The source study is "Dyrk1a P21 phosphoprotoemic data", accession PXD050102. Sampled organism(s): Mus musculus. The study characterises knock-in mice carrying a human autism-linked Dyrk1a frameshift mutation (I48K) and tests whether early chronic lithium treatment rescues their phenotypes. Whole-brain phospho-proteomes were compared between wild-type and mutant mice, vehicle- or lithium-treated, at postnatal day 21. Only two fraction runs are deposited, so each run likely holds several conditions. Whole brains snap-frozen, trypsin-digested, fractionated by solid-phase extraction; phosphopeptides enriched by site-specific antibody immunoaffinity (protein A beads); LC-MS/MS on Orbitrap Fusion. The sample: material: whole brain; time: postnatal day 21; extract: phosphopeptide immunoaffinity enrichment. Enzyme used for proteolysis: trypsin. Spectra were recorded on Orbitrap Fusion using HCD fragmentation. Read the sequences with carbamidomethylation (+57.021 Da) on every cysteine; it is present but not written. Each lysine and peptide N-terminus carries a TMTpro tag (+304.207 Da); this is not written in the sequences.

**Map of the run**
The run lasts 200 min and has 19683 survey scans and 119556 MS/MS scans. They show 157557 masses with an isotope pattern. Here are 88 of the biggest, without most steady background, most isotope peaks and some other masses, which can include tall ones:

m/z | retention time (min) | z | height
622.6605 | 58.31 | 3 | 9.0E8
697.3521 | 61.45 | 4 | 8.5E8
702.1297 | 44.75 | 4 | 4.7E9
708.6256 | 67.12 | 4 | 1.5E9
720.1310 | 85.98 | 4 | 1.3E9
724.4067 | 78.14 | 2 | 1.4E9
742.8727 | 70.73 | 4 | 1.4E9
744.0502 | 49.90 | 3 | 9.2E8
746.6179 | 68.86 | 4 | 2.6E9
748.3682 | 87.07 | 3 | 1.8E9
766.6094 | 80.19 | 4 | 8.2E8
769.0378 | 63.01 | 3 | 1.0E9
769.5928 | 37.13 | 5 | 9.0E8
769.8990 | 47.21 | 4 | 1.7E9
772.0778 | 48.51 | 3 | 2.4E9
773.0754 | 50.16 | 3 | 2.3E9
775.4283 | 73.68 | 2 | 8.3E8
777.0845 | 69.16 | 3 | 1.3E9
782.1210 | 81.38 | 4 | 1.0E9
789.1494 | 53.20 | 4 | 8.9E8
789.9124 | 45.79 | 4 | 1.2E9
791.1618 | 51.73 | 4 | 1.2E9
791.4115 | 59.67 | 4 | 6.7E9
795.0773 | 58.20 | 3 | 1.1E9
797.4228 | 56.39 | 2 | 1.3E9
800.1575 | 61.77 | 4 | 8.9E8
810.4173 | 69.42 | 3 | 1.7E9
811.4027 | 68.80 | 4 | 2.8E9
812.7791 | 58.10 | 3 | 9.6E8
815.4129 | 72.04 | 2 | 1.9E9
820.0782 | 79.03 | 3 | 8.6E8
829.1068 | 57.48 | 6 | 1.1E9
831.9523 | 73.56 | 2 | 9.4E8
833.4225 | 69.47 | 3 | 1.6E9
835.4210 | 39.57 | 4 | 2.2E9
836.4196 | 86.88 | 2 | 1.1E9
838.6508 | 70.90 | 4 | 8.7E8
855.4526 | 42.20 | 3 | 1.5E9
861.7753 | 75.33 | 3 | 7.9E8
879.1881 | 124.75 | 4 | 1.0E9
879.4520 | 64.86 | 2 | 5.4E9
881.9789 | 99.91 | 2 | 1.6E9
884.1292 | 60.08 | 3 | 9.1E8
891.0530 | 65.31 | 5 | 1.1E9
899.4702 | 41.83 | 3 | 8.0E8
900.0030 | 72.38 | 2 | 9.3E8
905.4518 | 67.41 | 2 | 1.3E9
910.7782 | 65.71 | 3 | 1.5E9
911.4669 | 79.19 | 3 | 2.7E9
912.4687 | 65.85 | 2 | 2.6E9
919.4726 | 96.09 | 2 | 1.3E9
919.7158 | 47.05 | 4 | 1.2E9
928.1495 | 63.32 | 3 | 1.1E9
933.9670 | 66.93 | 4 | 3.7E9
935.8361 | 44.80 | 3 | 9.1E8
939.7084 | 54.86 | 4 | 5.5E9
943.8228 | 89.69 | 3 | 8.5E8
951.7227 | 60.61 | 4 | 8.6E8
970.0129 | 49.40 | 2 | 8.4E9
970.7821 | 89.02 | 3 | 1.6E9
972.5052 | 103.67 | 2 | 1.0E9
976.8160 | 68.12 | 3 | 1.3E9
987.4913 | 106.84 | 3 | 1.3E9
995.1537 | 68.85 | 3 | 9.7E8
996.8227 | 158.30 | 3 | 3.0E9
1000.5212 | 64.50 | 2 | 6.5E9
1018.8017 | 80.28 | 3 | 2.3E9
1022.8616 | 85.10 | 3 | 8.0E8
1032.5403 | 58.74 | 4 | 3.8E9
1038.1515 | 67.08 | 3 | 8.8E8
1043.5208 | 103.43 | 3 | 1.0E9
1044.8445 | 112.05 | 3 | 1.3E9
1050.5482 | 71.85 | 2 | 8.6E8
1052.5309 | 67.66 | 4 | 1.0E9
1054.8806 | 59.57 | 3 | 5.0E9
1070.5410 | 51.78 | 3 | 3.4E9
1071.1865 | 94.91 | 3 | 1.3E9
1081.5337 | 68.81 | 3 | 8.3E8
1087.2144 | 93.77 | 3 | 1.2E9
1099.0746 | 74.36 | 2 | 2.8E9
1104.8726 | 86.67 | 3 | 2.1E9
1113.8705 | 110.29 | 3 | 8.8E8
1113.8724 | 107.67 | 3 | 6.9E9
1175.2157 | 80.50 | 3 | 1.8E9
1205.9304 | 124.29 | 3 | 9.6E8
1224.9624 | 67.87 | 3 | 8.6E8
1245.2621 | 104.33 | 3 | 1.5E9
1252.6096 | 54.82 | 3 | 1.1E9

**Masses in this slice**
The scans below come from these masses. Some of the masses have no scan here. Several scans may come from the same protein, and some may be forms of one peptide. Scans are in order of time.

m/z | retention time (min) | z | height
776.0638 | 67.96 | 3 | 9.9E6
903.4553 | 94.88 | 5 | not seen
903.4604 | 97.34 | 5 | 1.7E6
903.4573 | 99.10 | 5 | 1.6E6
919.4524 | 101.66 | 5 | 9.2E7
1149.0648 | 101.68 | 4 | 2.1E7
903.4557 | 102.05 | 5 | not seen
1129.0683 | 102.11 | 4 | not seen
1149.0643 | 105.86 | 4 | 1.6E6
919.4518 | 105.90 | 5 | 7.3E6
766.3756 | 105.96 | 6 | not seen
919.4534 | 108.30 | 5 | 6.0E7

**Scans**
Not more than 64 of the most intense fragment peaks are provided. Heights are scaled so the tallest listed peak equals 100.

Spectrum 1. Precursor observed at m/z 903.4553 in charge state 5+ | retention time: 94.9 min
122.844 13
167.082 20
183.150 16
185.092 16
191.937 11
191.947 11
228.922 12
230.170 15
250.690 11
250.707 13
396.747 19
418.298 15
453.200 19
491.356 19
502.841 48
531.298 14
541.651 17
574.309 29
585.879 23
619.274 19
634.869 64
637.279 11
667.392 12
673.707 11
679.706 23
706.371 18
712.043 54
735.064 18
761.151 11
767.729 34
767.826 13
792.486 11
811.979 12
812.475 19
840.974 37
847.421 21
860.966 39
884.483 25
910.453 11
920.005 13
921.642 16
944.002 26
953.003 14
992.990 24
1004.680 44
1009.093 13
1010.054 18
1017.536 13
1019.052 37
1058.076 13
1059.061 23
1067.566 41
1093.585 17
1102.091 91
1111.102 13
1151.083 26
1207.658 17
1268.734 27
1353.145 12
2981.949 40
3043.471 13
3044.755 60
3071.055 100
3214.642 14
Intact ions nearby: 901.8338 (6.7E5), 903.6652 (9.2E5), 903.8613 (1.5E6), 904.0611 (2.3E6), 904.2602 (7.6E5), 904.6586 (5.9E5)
Hits:
- IAKT(+79.97)PS(+79.97)PPEEPSPLPS(+79.97)PTASPNHTLAPASPAPVRPR (prob. 0.75)
- IAKT(+79.97)PS(+79.97)PPEEPS(+79.97)PLPSPTASPNHTLAPASPAPVRPR (prob. 0.05)
- IAKT(+79.97)PS(+79.97)PPEEPSPLPSPT(+79.97)ASPNHTLAPASPAPVRPR (prob. 0.05)
Peak identities for the first candidate: 792.486 -> y7, 396.747 -> y7²⁺, 840.974 -> y16²⁺, 884.483 -> y17²⁺ +S, 920.005 -> y18²⁺ +A, 1019.052 -> y20²⁺ +PT, 679.706 -> y20³⁺, 1151.083 -> y22²⁺ +PS(+79.97), 767.729 -> y22³⁺, 418.298 -> b1 +I, 921.642 -> b3 +AK, 1010.054 -> y20-H2O²⁺, 1102.091 -> y22-H3PO4²⁺, 1004.680 -> b4-H3PO4, 502.841 -> b4-H3PO4²⁺, 1268.734 -> b6-H3PO4, 634.869 -> b6-H3PO4²⁺, 860.966 -> b10-H3PO4²⁺, 953.003 -> b12-H3PO4²⁺, 992.990 -> b12-H2O²⁺, 1058.076 -> b14-H3PO4²⁺, 167.082 -> internal PS-H2O, 185.092 -> internal PS, 453.200 -> internal PPEE

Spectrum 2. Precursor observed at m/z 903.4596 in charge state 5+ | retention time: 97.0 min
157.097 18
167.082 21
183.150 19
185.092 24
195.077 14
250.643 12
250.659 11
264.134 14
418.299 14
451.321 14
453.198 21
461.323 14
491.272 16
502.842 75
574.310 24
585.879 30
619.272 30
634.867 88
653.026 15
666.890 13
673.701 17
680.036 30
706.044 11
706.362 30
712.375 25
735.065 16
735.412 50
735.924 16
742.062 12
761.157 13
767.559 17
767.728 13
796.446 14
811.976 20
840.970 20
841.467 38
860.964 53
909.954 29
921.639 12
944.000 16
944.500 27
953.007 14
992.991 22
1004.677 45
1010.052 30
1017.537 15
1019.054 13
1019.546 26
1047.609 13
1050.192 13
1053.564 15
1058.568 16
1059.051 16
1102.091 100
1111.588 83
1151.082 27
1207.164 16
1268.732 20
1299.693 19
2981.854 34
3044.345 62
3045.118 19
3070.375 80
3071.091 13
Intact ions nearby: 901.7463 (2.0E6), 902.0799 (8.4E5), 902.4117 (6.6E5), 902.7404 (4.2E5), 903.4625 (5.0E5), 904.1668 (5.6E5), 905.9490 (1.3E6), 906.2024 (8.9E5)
Hits:
- IAKT(+79.97)PS(+79.97)PPEEPSPLPSPTAS(+79.97)PNHTLAPASPAPVRPR (prob. 0.50)
- IAKT(+79.97)PS(+79.97)PPEEPSPLPS(+79.97)PTASPNHTLAPASPAPVRPR (prob. 0.35)
Peak identities for the first candidate: 1047.609 -> y10, 666.890 -> y13²⁺ +TLA, 840.970 -> y16²⁺ +PNH, 706.362 -> y20³⁺, 1151.082 -> y22²⁺ +PS, 767.728 -> y22³⁺, 418.299 -> b1 +I, 921.639 -> b3 +AK, 461.323 -> b3²⁺, 909.954 -> b10²⁺, 1010.052 -> y20-H3PO4²⁺, 1053.564 -> y21-H3PO4²⁺, 1102.091 -> y22-H3PO4²⁺, 1207.164 -> y24-H3PO4²⁺, 1004.677 -> b4-H3PO4, 502.842 -> b4-H3PO4²⁺, 1268.732 -> b6-H3PO4, 634.867 -> b6-H3PO4²⁺, 796.446 -> b9-H3PO4²⁺, 860.964 -> b10-H3PO4²⁺, 953.007 -> b12-H3PO4²⁺, 992.991 -> b12-H2O²⁺, 157.097 -> internal PS-CO, 167.082 -> internal PS-H2O, 185.092 -> internal PS, 453.198 -> internal PPEE, 841.467 -> y16²⁺ 13C

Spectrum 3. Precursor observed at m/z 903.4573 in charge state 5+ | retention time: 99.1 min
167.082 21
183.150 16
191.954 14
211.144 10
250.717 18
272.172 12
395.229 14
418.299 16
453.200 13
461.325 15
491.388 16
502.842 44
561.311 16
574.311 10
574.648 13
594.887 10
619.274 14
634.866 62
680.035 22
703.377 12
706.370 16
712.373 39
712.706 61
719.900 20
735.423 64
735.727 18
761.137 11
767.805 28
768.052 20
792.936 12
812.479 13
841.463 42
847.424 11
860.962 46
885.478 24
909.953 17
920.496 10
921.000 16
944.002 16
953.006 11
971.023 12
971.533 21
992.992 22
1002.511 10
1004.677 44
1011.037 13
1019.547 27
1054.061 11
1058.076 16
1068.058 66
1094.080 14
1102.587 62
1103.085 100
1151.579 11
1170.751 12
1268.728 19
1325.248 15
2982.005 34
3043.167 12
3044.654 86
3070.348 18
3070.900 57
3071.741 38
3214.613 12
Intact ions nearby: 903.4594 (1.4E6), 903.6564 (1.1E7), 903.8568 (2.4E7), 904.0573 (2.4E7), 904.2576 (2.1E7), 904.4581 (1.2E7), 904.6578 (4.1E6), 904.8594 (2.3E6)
Hits:
- IAKT(+79.97)PS(+79.97)PPEEPSPLPSPTAS(+79.97)PNHTLAPASPAPVRPR (prob. 0.35)
- IAKT(+79.97)PS(+79.97)PPEEPSPLPS(+79.97)PTASPNHTLAPASPAPVRPR (prob. 0.35)
- IAKT(+79.97)PS(+79.97)PPEEPS(+79.97)PLPSPTASPNHTLAPASPAPVRPR (prob. 0.10)
- IAKT(+79.97)PS(+79.97)PPEEPSPLPSPT(+79.97)ASPNHTLAPASPAPVRPR (prob. 0.05)
Peak identities for the first candidate: 272.172 -> y2 +PR, 735.423 -> y14²⁺, 706.370 -> y20³⁺, 418.299 -> b1 +I, 461.325 -> b3²⁺ +AK, 909.953 -> b10²⁺, 1004.677 -> b4-H3PO4, 502.842 -> b4-H3PO4²⁺, 1268.728 -> b6-H3PO4, 634.866 -> b6-H3PO4²⁺, 860.962 -> b10-H3PO4²⁺, 953.006 -> b12-H3PO4²⁺, 992.992 -> b12-H2O²⁺, 1058.076 -> b14-H3PO4²⁺, 395.229 -> internal PSPL, 453.200 -> internal PPEE

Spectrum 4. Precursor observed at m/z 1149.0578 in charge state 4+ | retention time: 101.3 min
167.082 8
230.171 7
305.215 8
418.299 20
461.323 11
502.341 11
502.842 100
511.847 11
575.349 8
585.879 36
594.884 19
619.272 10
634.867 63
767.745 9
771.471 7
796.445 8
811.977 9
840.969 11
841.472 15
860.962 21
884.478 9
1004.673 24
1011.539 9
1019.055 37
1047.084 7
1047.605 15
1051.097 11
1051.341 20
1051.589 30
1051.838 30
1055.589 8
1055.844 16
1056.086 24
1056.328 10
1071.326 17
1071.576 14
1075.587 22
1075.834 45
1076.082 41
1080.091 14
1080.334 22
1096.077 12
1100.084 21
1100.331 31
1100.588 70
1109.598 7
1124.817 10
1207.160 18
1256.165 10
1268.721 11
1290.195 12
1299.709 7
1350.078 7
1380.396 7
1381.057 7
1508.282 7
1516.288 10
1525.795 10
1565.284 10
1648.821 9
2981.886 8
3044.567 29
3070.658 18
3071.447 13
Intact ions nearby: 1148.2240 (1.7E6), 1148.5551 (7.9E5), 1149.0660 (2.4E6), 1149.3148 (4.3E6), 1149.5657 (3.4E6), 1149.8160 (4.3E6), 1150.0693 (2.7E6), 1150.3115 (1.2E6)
Hits:
- IAKT(+79.97)PS(+79.97)PPEEPS(+79.97)PLPS(+79.97)PTASPNHTLAPASPAPVRPR (prob. 0.85)
Peak identities: 1047.605 -> y10, 840.969 -> y16²⁺, 884.478 -> y17²⁺ +S, 1019.055 -> y20²⁺ +PTA, 418.299 -> b1 +I, 461.323 -> b3²⁺ +AK, 1207.160 -> y24-H3PO4²⁺, 1565.284 -> y30-H3PO4²⁺, 1004.673 -> b4-H3PO4, 502.842 -> b4-H3PO4²⁺, 1268.721 -> b6-H3PO4, 634.867 -> b6-H3PO4²⁺, 796.445 -> b9-H3PO4²⁺, 860.962 -> b10-H3PO4²⁺, 305.215 -> intact tag, 841.472 -> y16²⁺ 13C

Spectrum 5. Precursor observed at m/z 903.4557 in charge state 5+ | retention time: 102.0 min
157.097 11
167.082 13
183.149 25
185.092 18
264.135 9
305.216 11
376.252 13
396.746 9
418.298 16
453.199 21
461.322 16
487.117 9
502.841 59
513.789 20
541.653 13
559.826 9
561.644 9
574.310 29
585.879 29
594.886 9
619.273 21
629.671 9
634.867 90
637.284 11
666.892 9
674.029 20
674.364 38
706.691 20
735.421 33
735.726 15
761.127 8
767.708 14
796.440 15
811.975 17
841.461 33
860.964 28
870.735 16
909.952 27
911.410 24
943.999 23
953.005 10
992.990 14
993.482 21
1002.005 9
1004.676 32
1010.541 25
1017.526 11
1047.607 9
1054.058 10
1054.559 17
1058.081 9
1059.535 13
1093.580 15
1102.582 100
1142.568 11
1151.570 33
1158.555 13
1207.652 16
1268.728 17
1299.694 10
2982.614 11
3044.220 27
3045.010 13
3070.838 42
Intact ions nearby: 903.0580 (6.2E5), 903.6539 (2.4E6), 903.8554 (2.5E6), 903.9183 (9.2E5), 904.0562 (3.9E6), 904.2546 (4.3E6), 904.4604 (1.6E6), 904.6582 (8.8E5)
Hits: no confident match

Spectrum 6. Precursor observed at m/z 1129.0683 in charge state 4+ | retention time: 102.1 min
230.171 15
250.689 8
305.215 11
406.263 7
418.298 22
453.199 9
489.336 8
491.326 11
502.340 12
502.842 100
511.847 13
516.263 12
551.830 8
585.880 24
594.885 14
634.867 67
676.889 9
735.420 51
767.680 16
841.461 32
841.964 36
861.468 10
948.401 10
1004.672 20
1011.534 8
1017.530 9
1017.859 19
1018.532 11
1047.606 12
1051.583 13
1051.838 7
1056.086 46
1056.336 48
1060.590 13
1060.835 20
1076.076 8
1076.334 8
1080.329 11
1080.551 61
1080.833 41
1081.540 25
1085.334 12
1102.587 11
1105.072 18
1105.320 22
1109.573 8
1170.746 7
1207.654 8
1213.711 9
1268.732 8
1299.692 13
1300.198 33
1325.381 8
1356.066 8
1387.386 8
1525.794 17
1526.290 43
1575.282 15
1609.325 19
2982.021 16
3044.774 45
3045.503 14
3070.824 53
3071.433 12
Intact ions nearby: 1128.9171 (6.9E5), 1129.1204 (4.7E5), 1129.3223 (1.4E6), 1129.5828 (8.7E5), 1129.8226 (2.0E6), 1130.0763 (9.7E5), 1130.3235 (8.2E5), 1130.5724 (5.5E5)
Hits:
- IAKT(+79.97)PS(+79.97)PPEEPSPLPS(+79.97)PTASPNHTLAPASPAPVRPR (prob. 0.15)
- IAKT(+79.97)PS(+79.97)PPEEPS(+79.97)PLPSPTASPNHTLAPASPAPVRPR (prob. 0.15)
- IAKT(+79.97)PS(+79.97)PPEEPSPLPSPTAS(+79.97)PNHTLAPASPAPVRPR (prob. 0.10)
Peak identities for the first candidate: 1047.606 -> y10, 735.420 -> y14²⁺, 418.298 -> b1 +I, 489.336 -> b2 +A, 551.830 -> b4²⁺ +KT(+79.97), 1213.711 -> y12-H2O, 1004.672 -> b4-H3PO4, 502.842 -> b4-H3PO4²⁺, 1268.732 -> b6-H3PO4, 634.867 -> b6-H3PO4²⁺, 453.199 -> internal PPEE, 305.215 -> intact tag

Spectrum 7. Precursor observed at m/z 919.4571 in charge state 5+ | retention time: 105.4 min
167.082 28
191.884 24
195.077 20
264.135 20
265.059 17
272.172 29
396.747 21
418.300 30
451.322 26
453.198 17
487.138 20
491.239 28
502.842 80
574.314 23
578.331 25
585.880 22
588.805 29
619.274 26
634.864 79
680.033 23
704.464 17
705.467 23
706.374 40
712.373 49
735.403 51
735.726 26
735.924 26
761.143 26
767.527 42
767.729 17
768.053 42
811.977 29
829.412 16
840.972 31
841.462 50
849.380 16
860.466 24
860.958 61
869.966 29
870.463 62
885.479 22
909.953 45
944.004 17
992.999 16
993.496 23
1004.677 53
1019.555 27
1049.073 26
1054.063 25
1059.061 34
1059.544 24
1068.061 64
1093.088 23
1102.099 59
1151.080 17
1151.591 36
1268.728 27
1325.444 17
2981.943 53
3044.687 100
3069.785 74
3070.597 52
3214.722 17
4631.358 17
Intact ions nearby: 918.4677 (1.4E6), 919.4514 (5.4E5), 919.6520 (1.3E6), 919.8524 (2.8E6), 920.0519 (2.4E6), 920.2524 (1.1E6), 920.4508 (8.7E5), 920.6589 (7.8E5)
Hits:
- IAKT(+79.97)PS(+79.97)PPEEPS(+79.97)PLPSPTAS(+79.97)PNHTLAPASPAPVRPR (prob. 0.50)
- IAKT(+79.97)PS(+79.97)PPEEPS(+79.97)PLPS(+79.97)PTASPNHTLAPASPAPVRPR (prob. 0.25)
- IAKT(+79.97)PS(+79.97)PPEEPS(+79.97)PLPSPT(+79.97)ASPNHTLAPASPAPVRPR (prob. 0.05)
Peak identities for the first candidate: 272.172 -> y2 +PR, 396.747 -> y7²⁺, 840.972 -> y16²⁺, 1151.080 -> y22²⁺, 767.729 -> y22³⁺, 418.300 -> b1 +I, 909.953 -> b10²⁺, 1102.099 -> y22-H3PO4²⁺, 1004.677 -> b4-H3PO4, 502.842 -> b4-H3PO4²⁺, 1268.728 -> b6-H3PO4, 634.864 -> b6-H3PO4²⁺, 860.958 -> b10-H3PO4²⁺, 992.999 -> b12-H3PO4²⁺, 453.198 -> internal PPEE, 993.496 -> b12-H3PO4²⁺ 13C, 1151.591 -> y22²⁺ 13C

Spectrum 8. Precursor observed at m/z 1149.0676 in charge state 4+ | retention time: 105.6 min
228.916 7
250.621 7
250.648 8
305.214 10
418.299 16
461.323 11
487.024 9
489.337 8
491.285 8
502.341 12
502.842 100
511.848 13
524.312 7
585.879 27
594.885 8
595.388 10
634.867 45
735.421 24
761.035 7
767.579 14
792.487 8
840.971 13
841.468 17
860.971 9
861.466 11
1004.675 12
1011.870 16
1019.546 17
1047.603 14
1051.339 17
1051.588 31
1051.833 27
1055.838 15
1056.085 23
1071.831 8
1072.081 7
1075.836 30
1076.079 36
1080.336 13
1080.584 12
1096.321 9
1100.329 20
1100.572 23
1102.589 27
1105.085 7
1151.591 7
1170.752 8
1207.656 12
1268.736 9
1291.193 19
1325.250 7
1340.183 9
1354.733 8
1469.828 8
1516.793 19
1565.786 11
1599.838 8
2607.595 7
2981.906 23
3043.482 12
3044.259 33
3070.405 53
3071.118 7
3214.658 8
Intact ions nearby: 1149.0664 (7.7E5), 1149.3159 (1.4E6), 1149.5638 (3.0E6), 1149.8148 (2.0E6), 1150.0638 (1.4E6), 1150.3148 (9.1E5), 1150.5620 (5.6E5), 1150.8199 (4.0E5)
Hits:
- IAKT(+79.97)PS(+79.97)PPEEPSPLPS(+79.97)PTAS(+79.97)PNHTLAPASPAPVRPR (prob. 0.30)
- IAKT(+79.97)PS(+79.97)PPEEPS(+79.97)PLPSPTAS(+79.97)PNHTLAPASPAPVRPR (prob. 0.25)
- IAKT(+79.97)PS(+79.97)PPEEPS(+79.97)PLPS(+79.97)PTASPNHTLAPASPAPVRPR (prob. 0.15)
Peak identities for the first candidate: 792.487 -> y7, 1047.603 -> y10 +PAS, 524.312 -> y10²⁺, 1469.828 -> y14, 735.421 -> y14²⁺, 840.971 -> y16²⁺ +PN, 418.299 -> b1 +I, 489.337 -> b2 +A, 461.323 -> b3²⁺ +K, 1004.675 -> b4-H3PO4, 502.842 -> b4-H3PO4²⁺, 1268.736 -> b6-H3PO4, 634.867 -> b6-H3PO4²⁺, 860.971 -> b10-H3PO4²⁺, 305.214 -> intact tag, 841.468 -> y16²⁺ 13C, 861.466 -> b10-H3PO4²⁺ 13C

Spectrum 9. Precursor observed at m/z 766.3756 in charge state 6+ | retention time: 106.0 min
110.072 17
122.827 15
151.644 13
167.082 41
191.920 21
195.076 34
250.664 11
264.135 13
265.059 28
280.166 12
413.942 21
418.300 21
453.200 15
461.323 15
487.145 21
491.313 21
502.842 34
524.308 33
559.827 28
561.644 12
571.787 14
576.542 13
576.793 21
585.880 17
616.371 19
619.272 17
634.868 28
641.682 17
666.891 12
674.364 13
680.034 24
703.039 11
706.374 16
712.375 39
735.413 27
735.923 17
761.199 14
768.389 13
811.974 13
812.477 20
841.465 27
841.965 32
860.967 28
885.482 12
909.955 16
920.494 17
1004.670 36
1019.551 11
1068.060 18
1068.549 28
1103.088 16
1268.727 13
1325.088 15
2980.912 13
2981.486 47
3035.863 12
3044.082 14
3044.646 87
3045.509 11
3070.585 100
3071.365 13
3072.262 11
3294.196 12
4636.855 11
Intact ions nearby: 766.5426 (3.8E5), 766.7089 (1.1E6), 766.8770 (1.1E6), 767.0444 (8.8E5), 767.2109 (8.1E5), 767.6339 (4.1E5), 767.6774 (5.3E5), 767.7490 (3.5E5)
Hits:
- IAKT(+79.97)PS(+79.97)PPEEPSPLPS(+79.97)PTAS(+79.97)PNHTLAPASPAPVRPR (prob. 0.30)
- IAKT(+79.97)PS(+79.97)PPEEPS(+79.97)PLPS(+79.97)PTASPNHTLAPASPAPVRPR (prob. 0.25)
- IAKT(+79.97)PS(+79.97)PPEEPS(+79.97)PLPSPTAS(+79.97)PNHTLAPASPAPVRPR (prob. 0.20)
Peak identities for the first candidate: 524.308 -> y10²⁺, 559.827 -> y11²⁺ +A, 616.371 -> y12²⁺ +L, 666.891 -> y13²⁺ +T, 418.300 -> b1 +I, 461.323 -> b3²⁺ +AK, 909.955 -> b10²⁺, 1004.670 -> b4-H3PO4, 502.842 -> b4-H3PO4²⁺, 1268.727 -> b6-H3PO4, 634.868 -> b6-H3PO4²⁺, 860.967 -> b10-H3PO4²⁺, 453.200 -> internal PPEE, 110.072 -> immonium H

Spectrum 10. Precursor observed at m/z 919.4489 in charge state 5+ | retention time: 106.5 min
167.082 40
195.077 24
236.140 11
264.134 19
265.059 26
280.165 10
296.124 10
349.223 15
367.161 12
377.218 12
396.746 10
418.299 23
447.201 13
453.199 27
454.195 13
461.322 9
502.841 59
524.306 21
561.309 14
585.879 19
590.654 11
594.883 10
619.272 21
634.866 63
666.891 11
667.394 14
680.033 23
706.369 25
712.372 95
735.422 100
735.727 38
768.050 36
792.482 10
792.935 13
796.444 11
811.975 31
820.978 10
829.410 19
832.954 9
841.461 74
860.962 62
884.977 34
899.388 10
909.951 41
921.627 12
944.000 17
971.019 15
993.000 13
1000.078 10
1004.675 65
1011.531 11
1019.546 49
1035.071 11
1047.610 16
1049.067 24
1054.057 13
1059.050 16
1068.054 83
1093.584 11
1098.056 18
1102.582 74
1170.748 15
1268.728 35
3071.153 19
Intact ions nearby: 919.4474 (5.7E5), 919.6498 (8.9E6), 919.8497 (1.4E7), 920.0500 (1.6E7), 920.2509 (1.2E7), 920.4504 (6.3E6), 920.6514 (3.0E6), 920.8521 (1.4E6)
Hits:
- IAKT(+79.97)PS(+79.97)PPEEPS(+79.97)PLPSPTAS(+79.97)PNHTLAPASPAPVRPR (prob. 0.30)
- IAKT(+79.97)PS(+79.97)PPEEPSPLPS(+79.97)PTAS(+79.97)PNHTLAPASPAPVRPR (prob. 0.25)
- IAKT(+79.97)PS(+79.97)PPEEPS(+79.97)PLPS(+79.97)PTASPNHTLAPASPAPVRPR (prob. 0.20)
Peak identities for the first candidate: 792.482 -> y7, 396.746 -> y7²⁺, 1047.610 -> y10 +PAS, 524.306 -> y10²⁺, 666.891 -> y13²⁺ +TLA, 735.422 -> y14²⁺ +H, 418.299 -> b1 +I, 461.322 -> b3²⁺ +AK, 909.951 -> b10²⁺, 1004.675 -> b4-H3PO4, 502.841 -> b4-H3PO4²⁺, 1268.728 -> b6-H3PO4, 634.866 -> b6-H3PO4²⁺, 796.444 -> b9-H3PO4²⁺, 860.962 -> b10-H3PO4²⁺, 1098.056 -> b14-H3PO4²⁺, 453.199 -> internal PPEE, 667.394 -> y13²⁺ 13C

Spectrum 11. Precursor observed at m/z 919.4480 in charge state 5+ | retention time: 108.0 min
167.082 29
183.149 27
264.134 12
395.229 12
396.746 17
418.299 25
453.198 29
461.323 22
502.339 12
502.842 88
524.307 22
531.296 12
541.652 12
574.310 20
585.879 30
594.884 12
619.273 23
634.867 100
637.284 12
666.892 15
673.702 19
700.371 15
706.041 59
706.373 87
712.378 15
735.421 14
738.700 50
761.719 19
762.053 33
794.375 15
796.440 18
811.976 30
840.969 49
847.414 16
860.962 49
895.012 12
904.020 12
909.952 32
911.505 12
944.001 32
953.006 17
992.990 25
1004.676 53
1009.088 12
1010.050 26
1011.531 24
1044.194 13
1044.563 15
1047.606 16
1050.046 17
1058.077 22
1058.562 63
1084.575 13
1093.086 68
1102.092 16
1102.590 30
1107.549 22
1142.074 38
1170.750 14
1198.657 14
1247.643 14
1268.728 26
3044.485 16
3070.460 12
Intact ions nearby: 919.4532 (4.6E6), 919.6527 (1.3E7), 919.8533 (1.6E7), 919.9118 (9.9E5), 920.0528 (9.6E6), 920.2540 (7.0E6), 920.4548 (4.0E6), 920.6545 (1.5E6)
The same neutral mass as scan 4, at another charge, but 7 min later. A modification may sit on another residue here, which would move the fragments between the two sites. Recurring here: that scan's b1, b3²⁺, y10 and y16²⁺.
Hits:
- IAKT(+79.97)PS(+79.97)PPEEPSPLPS(+79.97)PTAS(+79.97)PNHTLAPASPAPVRPR (prob. 0.65)
- IAKT(+79.97)PS(+79.97)PPEEPS(+79.97)PLPSPTAS(+79.97)PNHTLAPASPAPVRPR (prob. 0.15)
- IAKT(+79.97)PS(+79.97)PPEEPSPLPS(+79.97)PT(+79.97)ASPNHTLAPASPAPVRPR (prob. 0.05)
Peak identities for the first candidate: 396.746 -> y7²⁺, 1047.606 -> y10 +PAS, 524.307 -> y10²⁺, 666.892 -> y13²⁺ +TLA, 735.421 -> y14²⁺ +H, 840.969 -> y16²⁺ +PN, 794.375 -> y22³⁺, 418.299 -> b1 +I, 461.323 -> b3²⁺ +AK, 909.952 -> b10²⁺, 1010.050 -> y20-H3PO4²⁺, 1142.074 -> y22-H3PO4²⁺, 1004.676 -> b4-H3PO4, 502.842 -> b4-H3PO4²⁺, 1268.728 -> b6-H3PO4, 634.867 -> b6-H3PO4²⁺, 796.440 -> b9-H3PO4²⁺, 860.962 -> b10-H3PO4²⁺, 953.006 -> b12-H3PO4²⁺, 992.990 -> b12-H2O²⁺, 1058.077 -> b14-H3PO4²⁺, 395.229 -> internal PSPL, 453.198 -> internal PPEE, 637.284 -> internal PPEEPS

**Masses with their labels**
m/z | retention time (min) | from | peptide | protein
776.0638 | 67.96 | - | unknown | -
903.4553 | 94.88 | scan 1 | IAKT(+79.97)PS(+79.97)PPEEPSPLPS(+79.97)PTASPNHTLAPASPAPVRPR (site uncertain) | Amph
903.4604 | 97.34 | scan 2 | IAKT(+79.97)PS(+79.97)PPEEPSPLPSPTAS(+79.97)PNHTLAPASPAPVRPR (site uncertain) | Amph
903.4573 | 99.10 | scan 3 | IAKT(+79.97)PS(+79.97)PPEEPSPLPSPTAS(+79.97)PNHTLAPASPAPVRPR (site uncertain) | Amph
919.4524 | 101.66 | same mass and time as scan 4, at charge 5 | IAKT(+79.97)PS(+79.97)PPEEPS(+79.97)PLPS(+79.97)PTASPNHTLAPASPAPVRPR | Amph
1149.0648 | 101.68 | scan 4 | IAKT(+79.97)PS(+79.97)PPEEPS(+79.97)PLPS(+79.97)PTASPNHTLAPASPAPVRPR | Amph
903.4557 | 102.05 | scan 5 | unknown | -
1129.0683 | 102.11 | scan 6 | IAKT(+79.97)PS(+79.97)PPEEPSPLPS(+79.97)PTASPNHTLAPASPAPVRPR (only a guess) | Amph, if the peptide is right
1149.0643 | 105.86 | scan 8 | IAKT(+79.97)PS(+79.97)PPEEPSPLPS(+79.97)PTAS(+79.97)PNHTLAPASPAPVRPR (only a guess) | Amph, if the peptide is right
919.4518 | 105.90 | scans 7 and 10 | IAKT(+79.97)PS(+79.97)PPEEPS(+79.97)PLPSPTAS(+79.97)PNHTLAPASPAPVRPR (site uncertain) | Amph
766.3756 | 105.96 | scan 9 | IAKT(+79.97)PS(+79.97)PPEEPSPLPS(+79.97)PTAS(+79.97)PNHTLAPASPAPVRPR (only a guess) | Amph, if the peptide is right
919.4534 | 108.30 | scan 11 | IAKT(+79.97)PS(+79.97)PPEEPSPLPS(+79.97)PTAS(+79.97)PNHTLAPASPAPVRPR (site uncertain) | Amph